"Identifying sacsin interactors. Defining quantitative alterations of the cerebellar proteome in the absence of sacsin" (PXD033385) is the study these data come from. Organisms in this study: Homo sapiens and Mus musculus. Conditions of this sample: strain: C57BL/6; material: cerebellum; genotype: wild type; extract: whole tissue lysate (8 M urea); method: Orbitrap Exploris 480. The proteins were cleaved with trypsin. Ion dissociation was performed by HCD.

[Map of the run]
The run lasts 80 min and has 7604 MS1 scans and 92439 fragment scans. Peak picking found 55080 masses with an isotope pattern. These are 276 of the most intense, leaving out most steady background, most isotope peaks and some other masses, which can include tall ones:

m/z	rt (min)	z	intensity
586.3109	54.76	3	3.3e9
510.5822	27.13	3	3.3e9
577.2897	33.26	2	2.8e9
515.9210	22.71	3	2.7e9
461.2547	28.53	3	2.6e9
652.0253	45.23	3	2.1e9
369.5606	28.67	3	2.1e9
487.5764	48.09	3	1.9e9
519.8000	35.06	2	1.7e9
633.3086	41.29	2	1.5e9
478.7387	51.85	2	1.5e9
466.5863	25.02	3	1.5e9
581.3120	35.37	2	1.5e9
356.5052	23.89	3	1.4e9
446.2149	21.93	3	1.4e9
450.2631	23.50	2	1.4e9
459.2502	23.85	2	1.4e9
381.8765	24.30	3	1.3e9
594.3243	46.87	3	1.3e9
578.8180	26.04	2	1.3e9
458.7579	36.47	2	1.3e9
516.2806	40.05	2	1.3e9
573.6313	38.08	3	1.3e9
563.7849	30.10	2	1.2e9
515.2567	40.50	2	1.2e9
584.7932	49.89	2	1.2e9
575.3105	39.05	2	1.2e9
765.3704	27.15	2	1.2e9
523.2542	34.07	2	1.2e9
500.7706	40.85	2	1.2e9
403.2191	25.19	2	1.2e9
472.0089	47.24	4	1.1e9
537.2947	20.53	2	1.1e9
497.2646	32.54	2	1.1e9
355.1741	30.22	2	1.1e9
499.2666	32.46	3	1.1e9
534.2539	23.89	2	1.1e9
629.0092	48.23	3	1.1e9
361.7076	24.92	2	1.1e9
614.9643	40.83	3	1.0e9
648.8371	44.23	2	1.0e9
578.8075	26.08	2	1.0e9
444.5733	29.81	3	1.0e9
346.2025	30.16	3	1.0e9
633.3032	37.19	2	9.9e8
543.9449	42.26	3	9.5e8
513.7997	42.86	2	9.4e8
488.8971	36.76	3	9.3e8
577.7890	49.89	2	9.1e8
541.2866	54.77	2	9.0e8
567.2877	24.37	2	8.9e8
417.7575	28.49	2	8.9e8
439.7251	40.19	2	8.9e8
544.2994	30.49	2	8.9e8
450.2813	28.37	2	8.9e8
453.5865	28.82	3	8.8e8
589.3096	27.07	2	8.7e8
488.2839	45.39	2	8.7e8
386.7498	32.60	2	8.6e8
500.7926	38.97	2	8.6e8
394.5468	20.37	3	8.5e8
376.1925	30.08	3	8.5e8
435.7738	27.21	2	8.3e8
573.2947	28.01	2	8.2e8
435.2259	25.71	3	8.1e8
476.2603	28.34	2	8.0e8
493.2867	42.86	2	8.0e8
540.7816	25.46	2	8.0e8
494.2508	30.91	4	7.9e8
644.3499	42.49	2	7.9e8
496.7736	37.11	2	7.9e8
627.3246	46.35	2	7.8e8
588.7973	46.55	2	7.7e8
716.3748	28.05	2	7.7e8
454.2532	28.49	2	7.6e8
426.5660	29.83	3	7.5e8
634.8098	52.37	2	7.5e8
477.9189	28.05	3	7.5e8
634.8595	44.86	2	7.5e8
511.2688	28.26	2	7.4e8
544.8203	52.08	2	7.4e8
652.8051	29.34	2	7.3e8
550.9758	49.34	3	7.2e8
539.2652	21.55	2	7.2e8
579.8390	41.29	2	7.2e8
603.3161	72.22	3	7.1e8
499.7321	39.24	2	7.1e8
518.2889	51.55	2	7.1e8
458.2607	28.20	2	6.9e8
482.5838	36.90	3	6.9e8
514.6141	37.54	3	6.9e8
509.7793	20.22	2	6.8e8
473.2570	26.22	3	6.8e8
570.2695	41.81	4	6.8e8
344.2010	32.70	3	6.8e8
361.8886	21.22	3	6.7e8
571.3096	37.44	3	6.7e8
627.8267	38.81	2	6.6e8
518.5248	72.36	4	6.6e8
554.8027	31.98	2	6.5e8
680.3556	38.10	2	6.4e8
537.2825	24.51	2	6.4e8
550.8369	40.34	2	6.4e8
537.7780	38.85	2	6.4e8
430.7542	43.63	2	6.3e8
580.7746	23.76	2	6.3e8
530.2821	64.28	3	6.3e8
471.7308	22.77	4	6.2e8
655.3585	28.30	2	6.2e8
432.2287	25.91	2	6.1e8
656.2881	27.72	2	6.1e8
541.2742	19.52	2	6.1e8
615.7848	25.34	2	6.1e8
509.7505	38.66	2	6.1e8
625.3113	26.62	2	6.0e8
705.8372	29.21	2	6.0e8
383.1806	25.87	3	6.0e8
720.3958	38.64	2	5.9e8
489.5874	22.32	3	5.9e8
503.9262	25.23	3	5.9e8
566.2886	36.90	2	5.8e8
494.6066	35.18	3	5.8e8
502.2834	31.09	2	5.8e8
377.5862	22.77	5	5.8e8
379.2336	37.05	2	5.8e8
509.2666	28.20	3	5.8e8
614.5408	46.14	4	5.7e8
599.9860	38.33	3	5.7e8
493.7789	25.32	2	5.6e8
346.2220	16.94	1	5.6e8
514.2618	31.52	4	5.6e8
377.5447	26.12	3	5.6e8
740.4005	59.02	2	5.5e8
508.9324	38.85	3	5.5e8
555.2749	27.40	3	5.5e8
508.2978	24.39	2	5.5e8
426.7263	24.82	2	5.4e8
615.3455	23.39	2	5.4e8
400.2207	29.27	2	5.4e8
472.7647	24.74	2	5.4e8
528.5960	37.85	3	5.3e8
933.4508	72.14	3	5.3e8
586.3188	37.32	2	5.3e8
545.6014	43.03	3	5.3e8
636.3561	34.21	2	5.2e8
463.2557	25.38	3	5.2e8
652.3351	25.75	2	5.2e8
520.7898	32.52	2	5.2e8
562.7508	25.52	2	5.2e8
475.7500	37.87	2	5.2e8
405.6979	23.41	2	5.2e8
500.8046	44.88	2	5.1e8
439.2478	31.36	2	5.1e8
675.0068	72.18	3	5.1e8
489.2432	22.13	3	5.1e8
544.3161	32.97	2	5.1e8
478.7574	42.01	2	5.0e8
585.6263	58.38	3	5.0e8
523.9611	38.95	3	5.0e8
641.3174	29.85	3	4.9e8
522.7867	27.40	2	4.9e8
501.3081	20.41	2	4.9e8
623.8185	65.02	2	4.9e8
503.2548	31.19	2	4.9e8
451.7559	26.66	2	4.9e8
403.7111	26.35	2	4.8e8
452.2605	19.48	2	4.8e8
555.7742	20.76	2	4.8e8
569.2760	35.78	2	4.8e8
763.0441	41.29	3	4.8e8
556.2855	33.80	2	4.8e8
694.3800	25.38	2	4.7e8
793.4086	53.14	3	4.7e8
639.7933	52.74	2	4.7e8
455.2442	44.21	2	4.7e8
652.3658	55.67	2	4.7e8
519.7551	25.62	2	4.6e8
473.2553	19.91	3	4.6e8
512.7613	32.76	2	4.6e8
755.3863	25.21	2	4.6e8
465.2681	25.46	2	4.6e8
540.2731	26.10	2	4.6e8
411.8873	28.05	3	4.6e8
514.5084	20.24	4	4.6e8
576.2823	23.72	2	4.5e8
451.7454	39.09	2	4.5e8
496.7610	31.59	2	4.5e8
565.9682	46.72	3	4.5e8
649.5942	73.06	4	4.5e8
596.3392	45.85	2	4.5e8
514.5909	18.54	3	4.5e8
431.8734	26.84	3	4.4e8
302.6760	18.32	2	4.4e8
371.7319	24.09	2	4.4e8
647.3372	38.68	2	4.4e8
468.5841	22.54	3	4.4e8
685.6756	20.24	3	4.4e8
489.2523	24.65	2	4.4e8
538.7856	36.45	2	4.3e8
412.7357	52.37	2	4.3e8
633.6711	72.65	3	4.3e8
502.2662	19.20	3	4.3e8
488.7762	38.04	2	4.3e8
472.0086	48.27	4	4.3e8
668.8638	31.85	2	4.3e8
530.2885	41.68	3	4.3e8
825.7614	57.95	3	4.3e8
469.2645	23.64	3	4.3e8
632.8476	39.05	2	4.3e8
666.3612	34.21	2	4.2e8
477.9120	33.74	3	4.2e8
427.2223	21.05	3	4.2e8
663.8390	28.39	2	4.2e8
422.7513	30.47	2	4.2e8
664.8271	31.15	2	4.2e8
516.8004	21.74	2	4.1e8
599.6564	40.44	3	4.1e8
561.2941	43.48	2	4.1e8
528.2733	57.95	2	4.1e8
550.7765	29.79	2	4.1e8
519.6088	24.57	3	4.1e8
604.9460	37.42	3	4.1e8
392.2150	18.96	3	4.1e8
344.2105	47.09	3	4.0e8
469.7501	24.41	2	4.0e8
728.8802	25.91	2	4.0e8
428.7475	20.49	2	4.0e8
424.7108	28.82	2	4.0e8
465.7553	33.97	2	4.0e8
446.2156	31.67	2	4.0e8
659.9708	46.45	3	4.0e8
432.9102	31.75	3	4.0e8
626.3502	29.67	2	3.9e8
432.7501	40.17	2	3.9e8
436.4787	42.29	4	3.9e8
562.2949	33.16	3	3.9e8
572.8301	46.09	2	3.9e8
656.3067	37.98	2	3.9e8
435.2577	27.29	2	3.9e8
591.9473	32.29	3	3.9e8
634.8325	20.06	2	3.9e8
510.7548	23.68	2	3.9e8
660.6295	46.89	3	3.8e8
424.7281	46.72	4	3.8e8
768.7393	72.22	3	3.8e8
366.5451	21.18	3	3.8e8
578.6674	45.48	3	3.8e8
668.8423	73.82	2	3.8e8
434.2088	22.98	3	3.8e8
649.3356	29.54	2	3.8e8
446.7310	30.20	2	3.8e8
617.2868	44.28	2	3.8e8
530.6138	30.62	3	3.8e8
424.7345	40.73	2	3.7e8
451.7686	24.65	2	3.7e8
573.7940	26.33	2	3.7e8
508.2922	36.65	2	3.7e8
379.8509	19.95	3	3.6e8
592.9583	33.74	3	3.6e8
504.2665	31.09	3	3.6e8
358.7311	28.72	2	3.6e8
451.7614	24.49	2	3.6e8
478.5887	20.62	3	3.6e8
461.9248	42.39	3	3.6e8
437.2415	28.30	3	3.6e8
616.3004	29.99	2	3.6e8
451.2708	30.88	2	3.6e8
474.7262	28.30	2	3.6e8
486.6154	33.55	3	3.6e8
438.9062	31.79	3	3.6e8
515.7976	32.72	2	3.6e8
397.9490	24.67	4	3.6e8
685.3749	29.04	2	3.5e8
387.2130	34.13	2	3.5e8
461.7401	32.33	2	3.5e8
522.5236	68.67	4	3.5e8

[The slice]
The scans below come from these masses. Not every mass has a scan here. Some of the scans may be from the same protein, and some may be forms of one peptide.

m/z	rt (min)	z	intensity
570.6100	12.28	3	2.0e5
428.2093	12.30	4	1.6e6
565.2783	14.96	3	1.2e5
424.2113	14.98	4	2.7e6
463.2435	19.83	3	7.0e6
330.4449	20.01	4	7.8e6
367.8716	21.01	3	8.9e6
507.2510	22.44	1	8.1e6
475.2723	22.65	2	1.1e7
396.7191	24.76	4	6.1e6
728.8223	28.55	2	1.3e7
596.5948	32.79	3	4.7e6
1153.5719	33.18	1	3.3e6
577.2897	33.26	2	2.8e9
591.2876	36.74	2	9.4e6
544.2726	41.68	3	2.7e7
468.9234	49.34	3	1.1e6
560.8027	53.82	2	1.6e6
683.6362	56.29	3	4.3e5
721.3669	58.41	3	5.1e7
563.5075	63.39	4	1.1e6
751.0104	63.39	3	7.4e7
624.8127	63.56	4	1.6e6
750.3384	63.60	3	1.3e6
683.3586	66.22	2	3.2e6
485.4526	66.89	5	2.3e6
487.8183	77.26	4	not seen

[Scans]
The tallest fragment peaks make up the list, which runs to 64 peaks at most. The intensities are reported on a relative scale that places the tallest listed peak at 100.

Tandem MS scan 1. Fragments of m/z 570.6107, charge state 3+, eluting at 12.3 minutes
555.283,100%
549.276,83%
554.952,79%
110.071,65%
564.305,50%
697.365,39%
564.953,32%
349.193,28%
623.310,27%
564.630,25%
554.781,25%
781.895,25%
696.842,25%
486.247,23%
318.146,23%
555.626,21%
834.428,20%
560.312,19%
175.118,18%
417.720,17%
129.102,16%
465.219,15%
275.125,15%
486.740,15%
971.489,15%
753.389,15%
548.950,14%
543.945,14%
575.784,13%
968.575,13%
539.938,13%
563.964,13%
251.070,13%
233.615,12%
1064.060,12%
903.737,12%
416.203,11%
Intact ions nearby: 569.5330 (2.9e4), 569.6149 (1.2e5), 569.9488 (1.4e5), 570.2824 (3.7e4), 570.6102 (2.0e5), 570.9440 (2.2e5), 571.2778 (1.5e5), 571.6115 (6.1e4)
Proposed peptide: M(+15.99)GLFHHHHHQGLSR
Probability correct: 99%
Peak assignments:
y1	175.118
y5	560.312
y6	697.365
y6 2+	349.193
y7	834.428
y7 2+	417.720
y8	971.489
y8 2+	486.247
y9 2+	554.781
y10 2+	623.310
y11 2+	696.842
y12 2+	753.389
y13 2+	781.895
b3	318.146
b4	465.219
precursor-CH4SO 3+	549.276
internal HH	275.125
immonium H	110.071

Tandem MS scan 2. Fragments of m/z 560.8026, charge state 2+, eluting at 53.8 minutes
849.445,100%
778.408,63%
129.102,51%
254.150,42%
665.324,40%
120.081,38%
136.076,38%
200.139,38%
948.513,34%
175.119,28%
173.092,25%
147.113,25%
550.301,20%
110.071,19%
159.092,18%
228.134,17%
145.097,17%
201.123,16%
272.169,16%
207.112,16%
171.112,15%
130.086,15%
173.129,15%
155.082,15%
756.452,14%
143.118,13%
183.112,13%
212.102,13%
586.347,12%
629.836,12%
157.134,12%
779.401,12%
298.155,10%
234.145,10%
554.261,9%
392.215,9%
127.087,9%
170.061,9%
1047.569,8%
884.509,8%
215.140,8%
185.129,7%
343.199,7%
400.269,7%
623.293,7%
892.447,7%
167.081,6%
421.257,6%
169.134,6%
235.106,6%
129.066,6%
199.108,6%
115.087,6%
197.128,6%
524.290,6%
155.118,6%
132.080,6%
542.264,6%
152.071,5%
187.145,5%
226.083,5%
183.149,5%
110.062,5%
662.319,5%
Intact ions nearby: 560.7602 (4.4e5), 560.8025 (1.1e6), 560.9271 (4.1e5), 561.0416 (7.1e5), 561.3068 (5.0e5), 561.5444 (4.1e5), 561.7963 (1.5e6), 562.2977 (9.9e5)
Proposed peptide: ATVALDEVFR
Probability correct: 99%
Peak assignments:
y1	175.119
y3	421.257
y4	550.301
y5	665.324
y6	778.408
y7	849.445
y8	948.513
b2	173.092
b4	343.199
b2-H2O	155.082
b3-H2O	254.150
a2	145.097
internal VA-CO	143.118
internal AL-CO	157.134
internal VA	171.112
internal TV-CO	173.129
internal TV-H2O	183.112
internal AL	185.129
internal TV	201.123
immonium F	120.081
Likely co-fragmented peptide: WKPPMIDNPNYQGIWKPR (4+, m/z 560.79): y2 272.169, y3 400.269, y4 586.347, y6 756.452, y7 884.509, y8 1047.569

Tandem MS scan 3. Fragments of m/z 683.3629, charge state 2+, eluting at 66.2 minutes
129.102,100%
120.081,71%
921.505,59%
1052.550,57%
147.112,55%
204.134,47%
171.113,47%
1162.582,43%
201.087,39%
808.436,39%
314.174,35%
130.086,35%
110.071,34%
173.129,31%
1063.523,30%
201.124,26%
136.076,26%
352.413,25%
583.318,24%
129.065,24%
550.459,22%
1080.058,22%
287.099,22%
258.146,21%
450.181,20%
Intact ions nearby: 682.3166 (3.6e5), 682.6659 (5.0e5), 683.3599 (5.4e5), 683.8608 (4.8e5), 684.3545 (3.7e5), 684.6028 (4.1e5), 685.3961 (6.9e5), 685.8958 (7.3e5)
Proposed peptide: EALMLDRSFVGK
Probability correct: 99%
Peak assignments:
y1	147.112
y2	204.134
y7	808.436
y8	921.505
y9	1052.550
y10 2+	583.318
b2	201.087
b3	314.174
b9	1063.523
b10	1162.582
y1-H2O	129.102
y1-NH3	130.086
immonium F	120.081

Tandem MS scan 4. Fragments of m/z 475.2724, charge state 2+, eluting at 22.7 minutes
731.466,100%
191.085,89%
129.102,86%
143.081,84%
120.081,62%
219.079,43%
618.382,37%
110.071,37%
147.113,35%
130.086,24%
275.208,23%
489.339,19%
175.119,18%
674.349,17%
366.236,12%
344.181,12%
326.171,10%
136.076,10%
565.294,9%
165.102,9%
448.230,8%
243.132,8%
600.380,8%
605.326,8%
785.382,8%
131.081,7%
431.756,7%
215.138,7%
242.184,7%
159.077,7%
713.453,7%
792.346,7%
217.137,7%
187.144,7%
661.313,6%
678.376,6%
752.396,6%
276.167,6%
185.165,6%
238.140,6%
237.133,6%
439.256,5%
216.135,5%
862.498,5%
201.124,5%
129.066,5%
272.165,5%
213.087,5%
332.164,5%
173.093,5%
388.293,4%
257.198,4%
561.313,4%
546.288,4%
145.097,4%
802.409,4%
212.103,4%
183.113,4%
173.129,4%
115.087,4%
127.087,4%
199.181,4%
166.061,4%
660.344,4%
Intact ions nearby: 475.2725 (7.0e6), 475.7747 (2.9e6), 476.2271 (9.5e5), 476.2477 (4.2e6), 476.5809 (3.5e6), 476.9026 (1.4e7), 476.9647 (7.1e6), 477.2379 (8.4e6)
Proposed peptide: SMLETIKK
Probability correct: 99%
Peak assignments:
y1	147.113
y2	275.208
y3	388.293
y4	489.339
y5	618.382
y6	731.466
y6 2+	366.236
y7	862.498
y7 2+	431.756
b2	219.079
b3	332.164
y1-H2O	129.102
y1-NH3	130.086
y2-H2O	257.198
y6-H2O	713.453
a2	191.085
internal TI-CO	187.144
internal TI	215.138
internal IK	242.184
internal LE	243.132
internal LET-H2O	326.171
internal LET	344.181

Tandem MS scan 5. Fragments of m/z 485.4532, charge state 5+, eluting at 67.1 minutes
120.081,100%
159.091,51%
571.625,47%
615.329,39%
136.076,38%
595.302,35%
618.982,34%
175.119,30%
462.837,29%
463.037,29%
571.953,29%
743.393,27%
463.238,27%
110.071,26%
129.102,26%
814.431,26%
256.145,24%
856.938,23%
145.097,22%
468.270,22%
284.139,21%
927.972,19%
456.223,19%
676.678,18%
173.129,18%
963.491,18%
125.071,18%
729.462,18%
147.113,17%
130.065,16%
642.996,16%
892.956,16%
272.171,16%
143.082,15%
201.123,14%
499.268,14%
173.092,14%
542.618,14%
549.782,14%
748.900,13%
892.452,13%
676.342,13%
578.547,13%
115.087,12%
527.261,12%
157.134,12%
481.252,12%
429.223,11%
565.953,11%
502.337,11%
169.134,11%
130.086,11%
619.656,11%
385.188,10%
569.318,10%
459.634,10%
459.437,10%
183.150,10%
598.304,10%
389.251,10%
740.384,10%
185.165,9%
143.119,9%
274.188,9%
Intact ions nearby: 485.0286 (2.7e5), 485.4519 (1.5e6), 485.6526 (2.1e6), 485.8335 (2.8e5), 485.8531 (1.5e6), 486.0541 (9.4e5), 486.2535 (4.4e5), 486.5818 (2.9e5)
Proposed peptide: IPWTAAASELREHFAQFGHVR
Probability correct: 99%
Peak assignments:
y1	175.119
y2	274.188
y4	468.270
y5	615.329
y6	743.393
y7	814.431
y8 2+	481.252
y9 2+	549.782
y12 2+	748.900
y13 3+	542.618
y14 2+	856.938
y14 3+	571.625
y15 2+	892.452
y15 3+	595.302
y16 2+	927.972
y16 3+	618.982
y17 2+	963.491
y18 3+	676.342
y20 5+	462.837
b5	569.318
y5-NH3	598.304
y12-NH3 2+	740.384
a2	183.150
internal AA-CO	115.087
internal AA	143.082
internal TA-CO	145.097
internal TA	173.092
internal PW-CO	256.145
internal PW	284.139
internal PWT	385.188
internal PWTA	456.223
internal PWTAA	527.261
immonium H	110.071
immonium F	120.081
immonium W	159.091
y20 5+ iso1	463.037
y20 5+ iso2	463.238
y18 3+ iso1	676.678
y15 2+ iso1	892.956

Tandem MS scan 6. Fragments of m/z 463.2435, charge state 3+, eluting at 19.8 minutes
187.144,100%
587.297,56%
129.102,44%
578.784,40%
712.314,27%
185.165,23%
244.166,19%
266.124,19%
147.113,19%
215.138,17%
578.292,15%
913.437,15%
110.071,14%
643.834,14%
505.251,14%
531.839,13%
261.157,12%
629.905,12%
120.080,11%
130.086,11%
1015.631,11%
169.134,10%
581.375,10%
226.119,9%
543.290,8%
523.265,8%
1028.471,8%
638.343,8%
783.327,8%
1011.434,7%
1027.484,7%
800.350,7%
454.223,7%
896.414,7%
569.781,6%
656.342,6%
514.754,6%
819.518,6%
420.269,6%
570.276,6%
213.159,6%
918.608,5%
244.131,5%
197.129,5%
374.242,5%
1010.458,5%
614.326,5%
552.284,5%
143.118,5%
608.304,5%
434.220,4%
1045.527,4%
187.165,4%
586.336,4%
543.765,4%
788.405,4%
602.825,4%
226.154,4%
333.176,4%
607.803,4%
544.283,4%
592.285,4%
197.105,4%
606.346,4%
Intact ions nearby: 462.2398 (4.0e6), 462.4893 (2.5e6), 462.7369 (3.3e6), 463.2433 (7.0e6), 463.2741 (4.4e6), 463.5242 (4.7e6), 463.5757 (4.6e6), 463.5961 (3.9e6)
Proposed peptide: TLQQEREELNK
Probability correct: 99%
Peak assignments:
y1	147.113
y2	261.157
y3	374.242
y8	1045.527
y8 2+	523.265
y9 2+	587.297
y10 2+	643.834
b2	215.138
y1-H2O	129.102
y1-NH3	130.086
y2-NH3	244.131
y5-H2O	614.326
y8-NH3 2+	514.754
y9-H2O 2+	578.292
y9-NH3 2+	578.784
b2-H2O	197.129
b4-NH3	454.223
b7-H2O 2+	434.220
a2	187.144

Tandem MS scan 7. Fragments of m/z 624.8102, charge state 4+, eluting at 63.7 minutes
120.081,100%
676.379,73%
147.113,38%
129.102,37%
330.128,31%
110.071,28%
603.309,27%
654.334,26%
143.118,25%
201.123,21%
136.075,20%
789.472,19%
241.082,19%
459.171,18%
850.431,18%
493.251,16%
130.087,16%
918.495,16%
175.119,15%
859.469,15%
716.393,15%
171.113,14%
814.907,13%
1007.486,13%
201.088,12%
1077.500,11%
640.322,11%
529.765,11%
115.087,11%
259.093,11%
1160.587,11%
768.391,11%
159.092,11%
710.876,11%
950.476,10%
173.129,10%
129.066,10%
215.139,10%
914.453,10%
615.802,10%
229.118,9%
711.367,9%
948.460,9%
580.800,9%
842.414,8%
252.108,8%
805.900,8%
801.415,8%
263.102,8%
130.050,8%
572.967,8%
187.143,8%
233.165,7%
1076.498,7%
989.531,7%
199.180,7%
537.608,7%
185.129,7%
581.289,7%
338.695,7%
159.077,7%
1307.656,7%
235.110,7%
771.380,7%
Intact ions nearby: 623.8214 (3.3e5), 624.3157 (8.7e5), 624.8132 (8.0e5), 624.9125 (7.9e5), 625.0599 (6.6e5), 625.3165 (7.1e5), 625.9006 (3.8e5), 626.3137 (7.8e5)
Proposed peptide: HNIQFSSFDIFSDEEVRQGLK
Probability correct: 90%
Peak assignments:
y1	147.113
y10	1160.587
y10 2+	580.800
y11	1307.656
y11 2+	654.334
y12 2+	710.876
y13 2+	768.391
b2	252.108
b4	493.251
b5	640.322
y1-H2O	129.102
y1-NH3	130.087
immonium H	110.071
immonium F	120.081

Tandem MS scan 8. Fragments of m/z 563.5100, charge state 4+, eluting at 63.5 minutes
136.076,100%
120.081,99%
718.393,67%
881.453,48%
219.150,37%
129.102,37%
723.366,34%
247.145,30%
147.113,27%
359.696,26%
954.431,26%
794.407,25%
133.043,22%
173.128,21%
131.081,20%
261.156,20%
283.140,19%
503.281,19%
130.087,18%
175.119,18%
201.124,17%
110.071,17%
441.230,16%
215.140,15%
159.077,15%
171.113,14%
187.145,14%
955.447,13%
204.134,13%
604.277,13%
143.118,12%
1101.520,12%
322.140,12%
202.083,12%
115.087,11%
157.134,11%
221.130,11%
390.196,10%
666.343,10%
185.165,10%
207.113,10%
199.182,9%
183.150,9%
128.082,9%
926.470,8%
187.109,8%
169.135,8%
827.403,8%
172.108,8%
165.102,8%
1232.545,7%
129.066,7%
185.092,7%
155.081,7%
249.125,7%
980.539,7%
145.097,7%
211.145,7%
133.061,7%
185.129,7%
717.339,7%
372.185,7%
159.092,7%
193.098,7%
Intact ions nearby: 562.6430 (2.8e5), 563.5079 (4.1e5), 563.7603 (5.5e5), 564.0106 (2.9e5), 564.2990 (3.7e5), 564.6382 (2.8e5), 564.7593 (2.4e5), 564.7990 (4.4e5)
Proposed peptide: SAYPGQITSNMFC(+57.02)AGYLEGGK
Probability correct: 99%
Peak assignments:
y1	147.113
y2	204.134
y3	261.156
y3 2+	131.081
y4	390.196
y5	503.281
y6	666.343
y7	723.366
y8	794.407
y9	954.431
y10	1101.520
y11	1232.545
b2	159.077
b3	322.140
b6	604.277
y1-H2O	129.102
y1-NH3	130.087
y2-NH3	187.109
y4-H2O	372.185
internal AG	129.066
internal PG	155.081
internal IT-CO	187.145
internal SN	202.083
internal IT	215.140
internal PGQ	283.140
immonium F	120.081
immonium C(cam)	133.043
immonium Y	136.076

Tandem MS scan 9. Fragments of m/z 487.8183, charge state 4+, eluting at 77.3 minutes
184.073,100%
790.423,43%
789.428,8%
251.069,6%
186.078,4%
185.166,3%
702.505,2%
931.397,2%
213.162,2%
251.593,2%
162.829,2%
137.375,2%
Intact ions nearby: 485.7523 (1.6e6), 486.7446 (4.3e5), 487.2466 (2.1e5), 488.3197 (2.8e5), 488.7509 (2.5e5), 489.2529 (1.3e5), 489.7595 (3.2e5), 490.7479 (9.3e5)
Proposed peptide: unknown

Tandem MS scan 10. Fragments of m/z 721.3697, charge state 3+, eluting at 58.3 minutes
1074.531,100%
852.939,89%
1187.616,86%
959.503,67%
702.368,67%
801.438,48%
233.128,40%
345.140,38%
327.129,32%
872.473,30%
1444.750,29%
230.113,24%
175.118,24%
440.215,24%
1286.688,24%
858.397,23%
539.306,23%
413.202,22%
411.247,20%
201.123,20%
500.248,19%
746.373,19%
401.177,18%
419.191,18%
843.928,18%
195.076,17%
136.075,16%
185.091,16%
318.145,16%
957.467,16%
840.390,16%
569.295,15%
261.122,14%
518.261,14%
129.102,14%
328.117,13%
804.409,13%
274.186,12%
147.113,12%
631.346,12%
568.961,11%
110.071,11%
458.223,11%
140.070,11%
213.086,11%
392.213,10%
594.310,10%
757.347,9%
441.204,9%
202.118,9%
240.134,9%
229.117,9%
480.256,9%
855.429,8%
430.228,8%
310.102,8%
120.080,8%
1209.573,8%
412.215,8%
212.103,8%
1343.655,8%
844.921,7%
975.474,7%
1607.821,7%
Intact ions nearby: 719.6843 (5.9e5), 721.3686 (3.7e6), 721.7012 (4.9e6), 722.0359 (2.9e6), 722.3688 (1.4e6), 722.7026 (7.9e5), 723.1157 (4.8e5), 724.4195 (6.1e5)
Proposed peptide: QTDIPYGTVLDSAVYQHVR
Probability correct: 99%
Peak assignments:
y1	175.118
y2	274.186
y3	411.247
y4	539.306
y5	702.368
y6	801.438
y7	872.473
y8	959.503
y8 2+	480.256
y9	1074.531
y10	1187.616
y10 2+	594.310
y11	1286.688
y13	1444.750
y14	1607.821
y14 2+	804.409
y15 2+	852.939
b2	230.113
b3	345.140
b4	458.223
b9	975.474
y15-H2O 2+	843.928
b2-H2O	212.103
b2-NH3	213.086
b3-H2O	327.129
b3-NH3	328.117
b4-H2O	440.215
b7-H2O	757.347
b8-H2O	858.397
b9-H2O	957.467
b13-H2O	1343.655
a2	202.118
a4	430.228
internal TV	201.123
internal DI	229.117
internal PY-CO	233.128
internal PY	261.122
internal PYG	318.145
internal PYGT	419.191
internal PYGTV	518.261
internal PYGTVL	631.346
immonium H	110.071
immonium Y	136.075

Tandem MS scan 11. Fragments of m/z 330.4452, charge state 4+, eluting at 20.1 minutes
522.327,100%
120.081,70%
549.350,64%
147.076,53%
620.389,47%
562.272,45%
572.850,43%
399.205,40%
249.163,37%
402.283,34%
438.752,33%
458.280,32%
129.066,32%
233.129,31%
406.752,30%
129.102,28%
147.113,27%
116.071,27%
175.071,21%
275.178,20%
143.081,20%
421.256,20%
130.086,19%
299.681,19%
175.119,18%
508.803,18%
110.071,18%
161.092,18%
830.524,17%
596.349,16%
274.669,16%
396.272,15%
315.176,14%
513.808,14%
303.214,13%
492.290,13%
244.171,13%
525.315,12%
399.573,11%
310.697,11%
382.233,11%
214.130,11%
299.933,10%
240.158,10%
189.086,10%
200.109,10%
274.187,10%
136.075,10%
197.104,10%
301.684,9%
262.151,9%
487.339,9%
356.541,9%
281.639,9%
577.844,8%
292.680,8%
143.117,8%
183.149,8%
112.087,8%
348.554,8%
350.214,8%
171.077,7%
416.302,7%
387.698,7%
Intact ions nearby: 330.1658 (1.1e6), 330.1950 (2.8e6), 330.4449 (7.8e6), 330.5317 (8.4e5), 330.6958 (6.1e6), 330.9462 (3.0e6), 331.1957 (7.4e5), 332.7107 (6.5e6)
Proposed peptide: SSTGRPIAFVRK
Probability correct: 99%
Peak assignments:
y1	147.113
y2	303.214
y3	402.283
y4	549.350
y4 2+	275.178
y5	620.389
y5 2+	310.697
y7	830.524
y9 2+	522.327
y9 3+	348.554
y10 2+	572.850
y10 3+	382.233
b2	175.071
y1-H2O	129.102
y1-NH3	130.086
y9-NH3 2+	513.808
a2	147.076
internal ST-CO	161.092
internal ST-H2O	171.077
internal ST	189.086
internal GR	214.130
internal TGR	315.176
immonium R-NH3	112.087
immonium F	120.081

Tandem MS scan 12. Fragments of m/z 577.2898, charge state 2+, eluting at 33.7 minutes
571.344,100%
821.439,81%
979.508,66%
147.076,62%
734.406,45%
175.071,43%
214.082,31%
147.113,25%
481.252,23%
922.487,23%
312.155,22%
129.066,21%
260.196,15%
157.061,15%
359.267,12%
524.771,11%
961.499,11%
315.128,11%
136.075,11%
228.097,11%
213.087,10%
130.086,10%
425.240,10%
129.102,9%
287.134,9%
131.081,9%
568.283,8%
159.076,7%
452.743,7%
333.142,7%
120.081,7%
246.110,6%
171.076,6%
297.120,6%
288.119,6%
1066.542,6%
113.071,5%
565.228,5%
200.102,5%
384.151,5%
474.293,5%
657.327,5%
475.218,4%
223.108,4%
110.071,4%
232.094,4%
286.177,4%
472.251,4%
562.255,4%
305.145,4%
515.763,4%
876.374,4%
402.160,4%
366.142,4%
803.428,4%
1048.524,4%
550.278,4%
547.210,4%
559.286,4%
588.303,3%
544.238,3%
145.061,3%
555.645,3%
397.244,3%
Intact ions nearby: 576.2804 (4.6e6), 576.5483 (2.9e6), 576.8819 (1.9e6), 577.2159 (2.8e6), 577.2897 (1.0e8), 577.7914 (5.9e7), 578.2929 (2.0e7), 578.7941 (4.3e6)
Proposed peptide: SSGTSYPDVLK
Probability correct: 99%
Peak assignments:
y1	147.113
y2	260.196
y3	359.267
y4	474.293
y5	571.344
y5 2+	286.177
y6	734.406
y7	821.439
y8	922.487
y9	979.508
y10	1066.542
b2	175.071
b3	232.094
b4	333.142
y1-H2O	129.102
y1-NH3	130.086
y7-H2O	803.428
y8-H2O 2+	452.743
y9-H2O	961.499
y9-H2O 2+	481.252
y10-H2O	1048.524
y10-H2O 2+	524.771
b2-H2O	157.061
b3-H2O	214.082
b4-H2O	315.128
b5-H2O	402.160
b6-H2O	565.228
b9-H2O	876.374
a2	147.076
a4	305.145
precursor-H2O 2+	568.283
internal GT-CO	131.081
internal SG	145.061
internal GT	159.076
internal PD	213.087
internal SGT-H2O	228.097
internal SGT	246.110
internal PDV	312.155
internal PDVL	425.240
internal YPDV	475.218
immonium Y	136.075

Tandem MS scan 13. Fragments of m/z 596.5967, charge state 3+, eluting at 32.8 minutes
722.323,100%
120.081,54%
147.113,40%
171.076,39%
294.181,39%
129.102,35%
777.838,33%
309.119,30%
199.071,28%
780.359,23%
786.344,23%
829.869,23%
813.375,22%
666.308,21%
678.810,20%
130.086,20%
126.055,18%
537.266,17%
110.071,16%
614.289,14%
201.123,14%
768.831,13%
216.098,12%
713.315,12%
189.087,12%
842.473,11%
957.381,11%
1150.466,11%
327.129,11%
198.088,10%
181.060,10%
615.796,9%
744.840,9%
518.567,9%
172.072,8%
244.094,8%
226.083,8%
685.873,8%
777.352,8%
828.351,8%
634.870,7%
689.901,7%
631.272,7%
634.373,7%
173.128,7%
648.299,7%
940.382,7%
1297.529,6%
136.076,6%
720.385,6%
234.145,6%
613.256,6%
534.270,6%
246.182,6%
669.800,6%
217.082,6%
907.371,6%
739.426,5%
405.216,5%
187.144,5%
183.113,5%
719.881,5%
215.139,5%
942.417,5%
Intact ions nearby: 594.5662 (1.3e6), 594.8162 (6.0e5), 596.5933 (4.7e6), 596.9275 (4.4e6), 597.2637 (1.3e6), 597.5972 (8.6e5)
Proposed peptide: ESQSEREEFENEFK
Probability correct: 99%
Peak assignments:
y1	147.113
y2	294.181
y4	537.266
y5	666.308
y6	813.375
y7	942.417
y9 2+	614.289
y10 2+	678.810
y11 2+	722.323
y12 2+	786.344
y13 2+	829.869
b2	217.082
y1-H2O	129.102
y1-NH3	130.086
y3-H2O	405.216
y5-H2O	648.299
y10-H2O 2+	669.800
y11-H2O 2+	713.315
y12-H2O 2+	777.352
y12-NH3 2+	777.838
b2-H2O	199.071
b3-H2O	327.129
b7-H2O	828.351
b8-H2O	957.381
a2	189.087
internal SQ-H2O	198.088
internal SQ	216.098
internal EN-H2O	226.083
internal EN	244.094
immonium F	120.081

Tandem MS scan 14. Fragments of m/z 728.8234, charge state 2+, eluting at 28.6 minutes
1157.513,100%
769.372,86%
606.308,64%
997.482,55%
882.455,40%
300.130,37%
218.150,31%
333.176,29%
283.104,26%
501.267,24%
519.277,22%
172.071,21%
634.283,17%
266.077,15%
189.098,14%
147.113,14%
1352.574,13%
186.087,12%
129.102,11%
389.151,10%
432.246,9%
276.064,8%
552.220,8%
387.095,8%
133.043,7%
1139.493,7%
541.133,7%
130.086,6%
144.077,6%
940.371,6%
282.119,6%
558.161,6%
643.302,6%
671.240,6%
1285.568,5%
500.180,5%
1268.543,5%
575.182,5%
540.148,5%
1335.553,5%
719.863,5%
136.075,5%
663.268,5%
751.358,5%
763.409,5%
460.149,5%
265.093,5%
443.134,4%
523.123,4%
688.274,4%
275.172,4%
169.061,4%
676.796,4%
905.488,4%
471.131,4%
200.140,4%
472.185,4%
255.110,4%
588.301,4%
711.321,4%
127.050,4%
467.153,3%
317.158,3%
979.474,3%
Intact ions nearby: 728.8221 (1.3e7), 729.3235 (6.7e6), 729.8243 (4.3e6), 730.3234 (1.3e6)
Proposed peptide: NGQC(+57.02)DLYSSVDAK
Probability correct: 99%
Peak assignments:
y1	147.113
y2	218.150
y3	333.176
y4	432.246
y5	519.277
y6	606.308
y7	769.372
y8	882.455
y9	997.482
y10	1157.513
y11	1285.568
b2	172.071
b3	300.130
b5	575.182
b6	688.274
y1-H2O	129.102
y1-NH3	130.086
y2-H2O	200.140
y5-H2O	501.267
y6-H2O	588.301
y7-H2O	751.358
y9-H2O	979.474
y10-H2O	1139.493
y11-NH3	1268.543
y11-H2O 2+	634.283
b3-H2O	282.119
b3-NH3	283.104
b4-NH3	443.134
b5-NH3	558.161
b6-NH3	671.240
a2	144.077
internal GQ	186.087
internal C(+57.02)D	276.064
internal C(+57.02)DL	389.151
immonium C(cam)	133.043
immonium Y	136.075

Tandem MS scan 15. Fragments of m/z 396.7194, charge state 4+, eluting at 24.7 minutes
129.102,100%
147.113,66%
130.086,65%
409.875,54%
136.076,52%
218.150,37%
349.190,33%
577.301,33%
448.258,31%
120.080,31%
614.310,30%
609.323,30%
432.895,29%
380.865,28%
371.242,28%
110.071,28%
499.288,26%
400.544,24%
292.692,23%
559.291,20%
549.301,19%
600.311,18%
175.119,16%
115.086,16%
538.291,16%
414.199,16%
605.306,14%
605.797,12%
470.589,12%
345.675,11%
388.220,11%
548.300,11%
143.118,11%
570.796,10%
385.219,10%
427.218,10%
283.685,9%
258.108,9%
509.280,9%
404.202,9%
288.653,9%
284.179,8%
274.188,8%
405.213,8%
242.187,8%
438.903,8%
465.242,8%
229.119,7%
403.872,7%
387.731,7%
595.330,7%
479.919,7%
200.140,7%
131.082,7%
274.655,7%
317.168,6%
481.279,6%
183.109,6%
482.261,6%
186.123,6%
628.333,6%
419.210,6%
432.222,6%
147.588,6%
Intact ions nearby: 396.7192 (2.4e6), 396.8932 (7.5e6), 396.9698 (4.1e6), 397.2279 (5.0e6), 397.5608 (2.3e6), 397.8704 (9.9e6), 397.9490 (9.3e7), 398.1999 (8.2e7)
Proposed peptide: HRAPNGGFFRSPIK
Probability correct: 99%
Peak assignments:
y1	147.113
b2 2+	147.588
b3 2+	183.109
b5 2+	288.653
b6 2+	317.168
b7 2+	345.675
b8 2+	419.210
b10 2+	570.796
b10 3+	380.865
b11 2+	614.310
b11 3+	409.875
b13 3+	479.919
y1-H2O	129.102
y1-NH3	130.086
y2-H2O	242.187
b11-H2O 2+	605.306
b11-NH3 2+	605.797
immonium H	110.071
immonium F	120.080

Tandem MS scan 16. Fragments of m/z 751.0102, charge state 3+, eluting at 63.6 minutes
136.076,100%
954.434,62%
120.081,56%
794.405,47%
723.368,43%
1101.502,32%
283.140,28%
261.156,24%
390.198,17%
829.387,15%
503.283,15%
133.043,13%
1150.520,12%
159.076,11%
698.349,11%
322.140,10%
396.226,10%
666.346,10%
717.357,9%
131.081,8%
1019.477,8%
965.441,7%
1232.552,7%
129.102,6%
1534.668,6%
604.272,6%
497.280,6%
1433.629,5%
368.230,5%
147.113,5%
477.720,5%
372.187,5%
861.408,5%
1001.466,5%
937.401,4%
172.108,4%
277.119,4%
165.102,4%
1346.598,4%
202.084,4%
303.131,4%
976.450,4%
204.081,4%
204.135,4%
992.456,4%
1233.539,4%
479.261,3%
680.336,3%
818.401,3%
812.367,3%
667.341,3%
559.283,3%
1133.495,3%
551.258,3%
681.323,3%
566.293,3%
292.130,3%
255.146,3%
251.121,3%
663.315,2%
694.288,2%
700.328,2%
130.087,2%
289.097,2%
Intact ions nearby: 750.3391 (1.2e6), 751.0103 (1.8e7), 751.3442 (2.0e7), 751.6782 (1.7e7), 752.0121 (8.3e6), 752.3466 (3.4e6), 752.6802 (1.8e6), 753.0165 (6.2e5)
The same neutral mass as scan 8, at another charge and at about the same time. The peaks in common include scan 8's y4, y5, y6, y7, y8, y9, y10 and y11.
Proposed peptide: SAYPGQITSNMFC(+57.02)AGYLEGGK
Probability correct: 99%
Peak assignments:
y1	147.113
y2	204.135
y3	261.156
y3 2+	131.081
y4	390.198
y5	503.283
y6	666.346
y7	723.368
y8	794.405
y9	954.434
y9 2+	477.720
y10	1101.502
y10 2+	551.258
y11	1232.552
y12	1346.598
y13	1433.629
y14	1534.668
y18 2+	965.441
b2	159.076
b3	322.140
b6	604.272
b7	717.357
b8	818.401
b10	1019.477
b11	1150.520
y1-H2O	129.102
y1-NH3	130.087
y4-H2O	372.187
y9-NH3	937.401
b7-NH3	700.328
b10-H2O	1001.466
b11-NH3	1133.495
internal SN	202.084
internal PGQ	283.140
internal C(+57.02)AG	289.097
internal AGY	292.130
internal TSN	303.131
internal PGQI	396.226
immonium F	120.081
immonium C(cam)	133.043
immonium Y	136.076

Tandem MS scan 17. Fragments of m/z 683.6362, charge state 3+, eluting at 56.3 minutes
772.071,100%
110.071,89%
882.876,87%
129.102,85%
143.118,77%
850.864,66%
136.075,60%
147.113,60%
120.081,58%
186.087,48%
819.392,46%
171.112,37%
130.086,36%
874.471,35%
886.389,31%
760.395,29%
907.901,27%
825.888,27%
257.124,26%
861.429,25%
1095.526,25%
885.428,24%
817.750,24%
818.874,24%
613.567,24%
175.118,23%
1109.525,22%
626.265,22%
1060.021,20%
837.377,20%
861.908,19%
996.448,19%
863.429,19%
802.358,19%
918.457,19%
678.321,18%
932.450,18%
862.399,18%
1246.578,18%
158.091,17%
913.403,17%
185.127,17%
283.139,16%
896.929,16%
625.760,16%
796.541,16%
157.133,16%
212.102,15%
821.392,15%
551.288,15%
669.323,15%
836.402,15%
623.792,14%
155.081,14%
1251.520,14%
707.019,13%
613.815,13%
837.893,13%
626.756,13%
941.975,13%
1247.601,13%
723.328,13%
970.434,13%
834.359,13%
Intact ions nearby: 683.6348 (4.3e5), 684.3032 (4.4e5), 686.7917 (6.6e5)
Proposed peptide: GLNPFERDSM(+15.99)YSQM(+15.99)WR
Probability correct: 90%
Peak assignments:
y1	175.118
y5	723.328
y6	886.389
y12 2+	834.359
y13 2+	882.876
y15 2+	996.448
b2	171.112
y1-NH3	158.091
y12-CH4SO 2+	802.358
a2	143.118
immonium F	120.081
immonium Y	136.075

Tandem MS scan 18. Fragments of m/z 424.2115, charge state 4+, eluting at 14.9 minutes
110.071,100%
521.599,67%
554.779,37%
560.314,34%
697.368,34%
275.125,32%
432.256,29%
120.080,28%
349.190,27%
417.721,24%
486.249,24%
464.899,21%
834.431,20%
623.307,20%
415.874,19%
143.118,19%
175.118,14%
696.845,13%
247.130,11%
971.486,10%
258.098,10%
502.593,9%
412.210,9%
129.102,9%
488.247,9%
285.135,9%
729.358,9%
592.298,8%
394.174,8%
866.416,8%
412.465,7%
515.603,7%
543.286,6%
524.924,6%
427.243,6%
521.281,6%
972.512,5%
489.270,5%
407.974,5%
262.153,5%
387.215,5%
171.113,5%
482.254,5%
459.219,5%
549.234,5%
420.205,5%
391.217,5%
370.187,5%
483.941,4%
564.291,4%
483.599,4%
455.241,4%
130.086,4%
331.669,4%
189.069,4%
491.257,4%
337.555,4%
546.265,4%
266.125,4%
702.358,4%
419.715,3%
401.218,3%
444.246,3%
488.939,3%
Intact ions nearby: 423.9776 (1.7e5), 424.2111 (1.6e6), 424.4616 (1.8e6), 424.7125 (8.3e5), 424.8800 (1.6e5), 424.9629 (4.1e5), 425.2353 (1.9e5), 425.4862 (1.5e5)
Against scan 1, this peptide measures about 15.99 Da lighter. Recurring here: that scan's y6 2+, y7, y7 2+, y8, y8 2+, y9 2+, y10 2+ and y11 2+.
Proposed peptide: MGLFHHHHHQGLSR
Probability correct: 99%
Peak assignments:
y1	175.118
y2	262.153
y4	432.256
y5	560.314
y6	697.368
y6 2+	349.190
y7	834.431
y7 2+	417.721
y8	971.486
y8 2+	486.249
y9 2+	554.779
y9 3+	370.187
y10 2+	623.307
y10 3+	415.874
y11 2+	696.845
y11 3+	464.899
y12 3+	502.593
y13 3+	521.599
b2	189.069
y5-NH3	543.286
y9-NH3 2+	546.265
internal GL-CO	143.118
internal GL	171.113
internal HH-CO	247.130
internal HQ	266.125
internal HH	275.125
internal FH	285.135
internal GLFH	455.241
immonium H	110.071
immonium F	120.080

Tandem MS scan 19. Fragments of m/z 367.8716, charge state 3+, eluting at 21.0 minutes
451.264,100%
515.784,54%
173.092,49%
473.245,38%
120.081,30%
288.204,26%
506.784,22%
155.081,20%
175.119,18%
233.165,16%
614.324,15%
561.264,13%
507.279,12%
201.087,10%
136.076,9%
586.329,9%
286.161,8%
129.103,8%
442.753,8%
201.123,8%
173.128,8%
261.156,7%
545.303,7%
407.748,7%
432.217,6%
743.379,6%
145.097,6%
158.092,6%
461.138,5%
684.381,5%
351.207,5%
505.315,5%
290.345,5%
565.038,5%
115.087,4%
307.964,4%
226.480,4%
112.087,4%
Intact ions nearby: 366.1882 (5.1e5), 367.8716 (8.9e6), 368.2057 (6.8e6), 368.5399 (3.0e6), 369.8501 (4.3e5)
Proposed peptide: AESLRQELR
Probability correct: 99%
Peak assignments:
y1	175.119
y2	288.204
y4	545.303
y5 2+	351.207
y6 2+	407.748
y7 2+	451.264
y8 2+	515.784
b2	201.087
y1-NH3	158.092
y5-NH3	684.381
y7-NH3 2+	442.753
y8-H2O 2+	506.784
a2	173.092
internal SL-CO	173.128
internal SL	201.123
immonium R-NH3	112.087

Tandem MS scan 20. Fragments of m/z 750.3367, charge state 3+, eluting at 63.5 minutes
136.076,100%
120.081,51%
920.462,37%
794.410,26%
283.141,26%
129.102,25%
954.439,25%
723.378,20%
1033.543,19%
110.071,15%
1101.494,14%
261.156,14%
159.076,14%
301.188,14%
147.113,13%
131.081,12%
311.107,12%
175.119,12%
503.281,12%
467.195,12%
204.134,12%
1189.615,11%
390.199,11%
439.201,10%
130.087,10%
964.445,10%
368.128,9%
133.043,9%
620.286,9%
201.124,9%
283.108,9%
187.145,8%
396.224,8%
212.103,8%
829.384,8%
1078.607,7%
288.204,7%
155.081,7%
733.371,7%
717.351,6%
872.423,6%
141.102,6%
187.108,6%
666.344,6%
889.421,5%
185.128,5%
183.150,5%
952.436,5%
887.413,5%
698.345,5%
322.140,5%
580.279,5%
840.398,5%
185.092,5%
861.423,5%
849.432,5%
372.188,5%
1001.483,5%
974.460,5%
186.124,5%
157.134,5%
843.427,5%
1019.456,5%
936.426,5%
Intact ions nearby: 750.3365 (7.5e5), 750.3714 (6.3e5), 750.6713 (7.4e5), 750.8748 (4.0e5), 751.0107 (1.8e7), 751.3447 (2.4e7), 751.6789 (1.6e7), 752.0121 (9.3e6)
Compared with scan 16, this peptide measures about 2.02 Da lighter. The peaks in common include that scan's y3 2+, y4, y5, y6, y7, y8, y9 and y10. Shifted by that mass, divided by the ion's charge: that scan's y18 2+ to 964.445.
Proposed peptide: SAYPGQIT(-18.01)SNM(+15.99)FC(+57.02)AGYLEGGK
Probability correct: 50%
Alternatives: SAYPGQITS(-18.01)NM(+15.99)FC(+57.02)AGYLEGGK, probability 30%; SAYP(+15.99)GQIT(-18.01)SNMFC(+57.02)AGYLEGGK, probability 10%
Peak assignments (top candidate):
y1	147.113
y2	204.134
y3	261.156
y3 2+	131.081
y4	390.199
y5	503.281
y6	666.344
y7	723.378
y8	794.410
y9	954.439
y10	1101.494
y18 2+	964.445
b2	159.076
b3	322.140
b7	717.351
b9	887.413
b10	1001.483
y1-H2O	129.102
y1-NH3	130.087
y2-H2O	186.124
y2-NH3	187.108
y4-H2O	372.188
y9-H2O	936.426
internal PG	155.081
internal PGQ	283.141
internal PGQI	396.224
immonium F	120.081
immonium C(cam)	133.043
immonium Y	136.076

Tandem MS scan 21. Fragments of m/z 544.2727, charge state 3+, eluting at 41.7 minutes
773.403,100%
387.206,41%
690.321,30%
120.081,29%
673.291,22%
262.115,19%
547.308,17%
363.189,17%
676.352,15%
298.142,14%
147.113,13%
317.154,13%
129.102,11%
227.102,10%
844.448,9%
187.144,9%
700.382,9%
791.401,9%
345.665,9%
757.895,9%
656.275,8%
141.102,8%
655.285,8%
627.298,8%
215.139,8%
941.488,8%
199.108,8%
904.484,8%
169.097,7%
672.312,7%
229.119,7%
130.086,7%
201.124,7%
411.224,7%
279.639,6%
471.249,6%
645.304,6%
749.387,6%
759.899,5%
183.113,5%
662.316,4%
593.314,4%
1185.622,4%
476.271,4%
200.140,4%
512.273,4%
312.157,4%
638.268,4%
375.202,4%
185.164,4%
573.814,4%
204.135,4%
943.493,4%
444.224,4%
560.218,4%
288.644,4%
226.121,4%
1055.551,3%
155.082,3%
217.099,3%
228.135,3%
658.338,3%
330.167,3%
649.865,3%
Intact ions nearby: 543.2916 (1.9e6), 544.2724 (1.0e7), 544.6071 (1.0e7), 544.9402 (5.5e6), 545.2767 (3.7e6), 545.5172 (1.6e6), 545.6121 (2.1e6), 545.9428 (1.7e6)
Proposed peptide: FNISNGGPAPEAITDK
Probability correct: 99%
Peak assignments:
y1	147.113
y3	363.189
y4	476.271
y5	547.308
y6	676.352
y7	773.403
y7 2+	387.206
y8	844.448
y9	941.488
y9 2+	471.249
y11	1055.551
b2	262.115
b3	375.202
b7	690.321
y1-H2O	129.102
y1-NH3	130.086
y6-H2O	658.338
y6-NH3 2+	330.167
b4-H2O	444.224
b7-H2O	672.312
b7-NH3	673.291
internal PA-CO	141.102
internal GP	155.082
internal PA	169.097
internal IS-H2O	183.113
internal IT-CO	187.144
internal PE-CO	199.108
internal NI-CO	200.140
internal IS	201.124
internal IT	215.139
internal GPA	226.121
internal PE	227.102
internal NI	228.135
internal APE	298.142
internal PEAI	411.224
internal PEAIT	512.273
internal PEAITD	627.298
immonium F	120.081

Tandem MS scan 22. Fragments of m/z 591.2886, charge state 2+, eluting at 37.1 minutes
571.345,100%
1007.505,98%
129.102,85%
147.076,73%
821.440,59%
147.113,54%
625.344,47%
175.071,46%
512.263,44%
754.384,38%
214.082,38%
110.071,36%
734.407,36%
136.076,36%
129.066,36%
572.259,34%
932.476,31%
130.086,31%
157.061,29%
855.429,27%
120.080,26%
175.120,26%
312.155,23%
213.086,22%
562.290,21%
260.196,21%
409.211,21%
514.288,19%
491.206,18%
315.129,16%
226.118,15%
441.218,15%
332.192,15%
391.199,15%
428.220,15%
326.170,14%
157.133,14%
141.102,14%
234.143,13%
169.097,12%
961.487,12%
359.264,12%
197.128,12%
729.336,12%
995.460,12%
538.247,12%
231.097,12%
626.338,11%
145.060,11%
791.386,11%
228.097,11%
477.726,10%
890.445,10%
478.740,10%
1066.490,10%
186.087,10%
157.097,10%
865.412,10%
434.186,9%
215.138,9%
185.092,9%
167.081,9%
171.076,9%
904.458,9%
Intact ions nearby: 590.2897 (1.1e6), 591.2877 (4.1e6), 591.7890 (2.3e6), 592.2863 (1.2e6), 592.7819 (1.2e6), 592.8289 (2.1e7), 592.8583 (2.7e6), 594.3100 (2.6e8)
Relative to scan 12, the neutral mass is about 28.00 Da heavier. Shared peaks include that scan's b2, y1, y2, y3, y5, y6 and y7. Moved by the same mass: scan 12's y9 to 1007.505.
Proposed peptide: SSGT(+27.99)SYPDVLK
Probability correct: 80%
Alternatives: SSGTS(+27.99)YPDVLK, probability 10%
Peak assignments (top candidate):
y1	147.113
y2	260.196
y3	359.264
y5	571.345
y6	734.407
y7	821.440
y9	1007.505
b2	175.071
y1-H2O	129.102
y1-NH3	130.086
y8-H2O	932.476
b2-H2O	157.061
b3-H2O	214.082
a2	147.076
internal SG	145.060
internal PD-CO	185.092
internal PD	213.086
internal PDV	312.155
immonium Y	136.076

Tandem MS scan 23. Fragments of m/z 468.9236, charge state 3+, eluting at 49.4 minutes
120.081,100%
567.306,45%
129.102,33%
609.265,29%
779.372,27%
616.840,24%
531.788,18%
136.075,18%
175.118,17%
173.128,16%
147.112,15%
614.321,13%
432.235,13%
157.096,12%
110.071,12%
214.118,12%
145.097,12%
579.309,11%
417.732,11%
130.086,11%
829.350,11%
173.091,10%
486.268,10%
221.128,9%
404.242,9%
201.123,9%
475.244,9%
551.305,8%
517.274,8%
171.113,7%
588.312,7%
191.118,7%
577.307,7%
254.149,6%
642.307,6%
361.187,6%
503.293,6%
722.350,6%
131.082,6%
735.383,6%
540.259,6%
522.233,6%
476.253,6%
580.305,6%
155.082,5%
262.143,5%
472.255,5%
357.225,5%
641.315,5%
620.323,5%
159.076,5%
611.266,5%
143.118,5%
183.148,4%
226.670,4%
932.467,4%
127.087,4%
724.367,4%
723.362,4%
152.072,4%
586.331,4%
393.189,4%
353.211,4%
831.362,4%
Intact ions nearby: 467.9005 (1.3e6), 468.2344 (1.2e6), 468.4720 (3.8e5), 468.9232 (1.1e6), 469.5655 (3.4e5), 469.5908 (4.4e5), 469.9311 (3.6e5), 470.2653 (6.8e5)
Proposed peptide: ATVALDEVFRAGR
Probability correct: 99%
Peak assignments:
y1	175.118
y6 2+	353.211
y7 2+	417.732
y8 2+	475.244
y9 2+	531.788
y10 2+	567.306
y11 2+	616.840
b2	173.091
b2-H2O	155.082
b3-H2O	254.149
a2	145.097
internal FRAG	432.235
immonium F	120.081
Likely co-fragmented peptide: RISEQFTAM(+15.99)FR (3+, m/z 467.90): b3 357.225, b4 486.268, y4 540.259, b5 614.321

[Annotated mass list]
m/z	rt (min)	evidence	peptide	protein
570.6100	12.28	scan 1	M(+15.99)GLFHHHHHQGLSR	Rab11fip5
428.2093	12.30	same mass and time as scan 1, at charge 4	M(+15.99)GLFHHHHHQGLSR	Rab11fip5
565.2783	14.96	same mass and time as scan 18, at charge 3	MGLFHHHHHQGLSR	Rab11fip5
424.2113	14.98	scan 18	MGLFHHHHHQGLSR	Rab11fip5
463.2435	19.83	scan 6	TLQQEREELNK	Cdc42bpa
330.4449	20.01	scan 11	SSTGRPIAFVRK	Slirp
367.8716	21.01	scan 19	AESLRQELR	Cdc42bpa
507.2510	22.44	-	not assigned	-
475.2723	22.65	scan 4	SMLETIKK	Grid2
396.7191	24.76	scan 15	HRAPNGGFFRSPIK	Grid2
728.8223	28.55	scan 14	NGQC(+57.02)DLYSSVDAK	Grid2
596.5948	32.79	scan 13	ESQSEREEFENEFK	Cdc42bpa
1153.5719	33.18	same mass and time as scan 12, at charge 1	SSGTSYPDVLK	PRSS1 of Bos taurus, a contaminant
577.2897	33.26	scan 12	SSGTSYPDVLK	PRSS1 of Bos taurus, a contaminant
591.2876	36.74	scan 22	SSGT(+27.99)SYPDVLK (site uncertain)	PRSS1 of Bos taurus, a contaminant
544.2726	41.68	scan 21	FNISNGGPAPEAITDK	Pgm1
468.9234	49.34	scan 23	ATVALDEVFRAGR	Rab11fip5
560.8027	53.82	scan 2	ATVALDEVFR	Rab11fip5
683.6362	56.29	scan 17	GLNPFERDSM(+15.99)YSQM(+15.99)WR	Grid2
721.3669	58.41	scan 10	QTDIPYGTVLDSAVYQHVR	Grid2
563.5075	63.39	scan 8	SAYPGQITSNMFC(+57.02)AGYLEGGK	PRSS1 of Bos taurus, a contaminant
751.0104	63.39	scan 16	SAYPGQITSNMFC(+57.02)AGYLEGGK	PRSS1 of Bos taurus, a contaminant
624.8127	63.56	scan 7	HNIQFSSFDIFSDEEVRQGLK	Glrx3
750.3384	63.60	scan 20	SAYPGQIT(-18.01)SNM(+15.99)FC(+57.02)AGYLEGGK (site uncertain)	PRSS1 of Bos taurus, a contaminant
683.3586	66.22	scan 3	EALMLDRSFVGK	Pgm1
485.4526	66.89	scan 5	IPWTAAASELREHFAQFGHVR	Slirp
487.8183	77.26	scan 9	not assigned	-

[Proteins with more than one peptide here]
- Scans 1, 2, 18 and 23: 3 peptides of Rab11 family-interacting protein 5 (Rab11fip5, Q8R361). These scans cover residues 127-139 and 453-466 of its 645 residues.
- Scans 3 and 21: 2 peptides of Phosphoglucomutase-1 (Pgm1, Q9D0F9). These scans cover residues 131-146 and 446-457 of its 562 residues.
- Scans 4, 10, 14, 15 and 17: 5 peptides of Glutamate receptor ionotropic, delta-2 (Grid2, Q61625). These scans cover residues 368-375, 674-692, 695-710, 808-820 and 967-980 of its 1007 residues.
- Scans 5 and 11: 2 peptides of SRA stem-loop-interacting RNA-binding protein, mitochondrial (Slirp, Q9D8T7). These scans cover residues 14-46 of its 112 residues.
- Scans 6, 13 and 19: 3 peptides of Serine/threonine-protein kinase MRCK alpha (Cdc42bpa, Q3UU96). These scans cover residues 539-549, 614-622 and 749-762 of its 1719 residues.
- Scans 8, 12, 16, 20 and 22: 2 peptides of Serine protease 1 (PRSS1, P00760, Bos taurus), a common contaminant. These scans cover residues 149-159 and 173-193 of its 246 residues.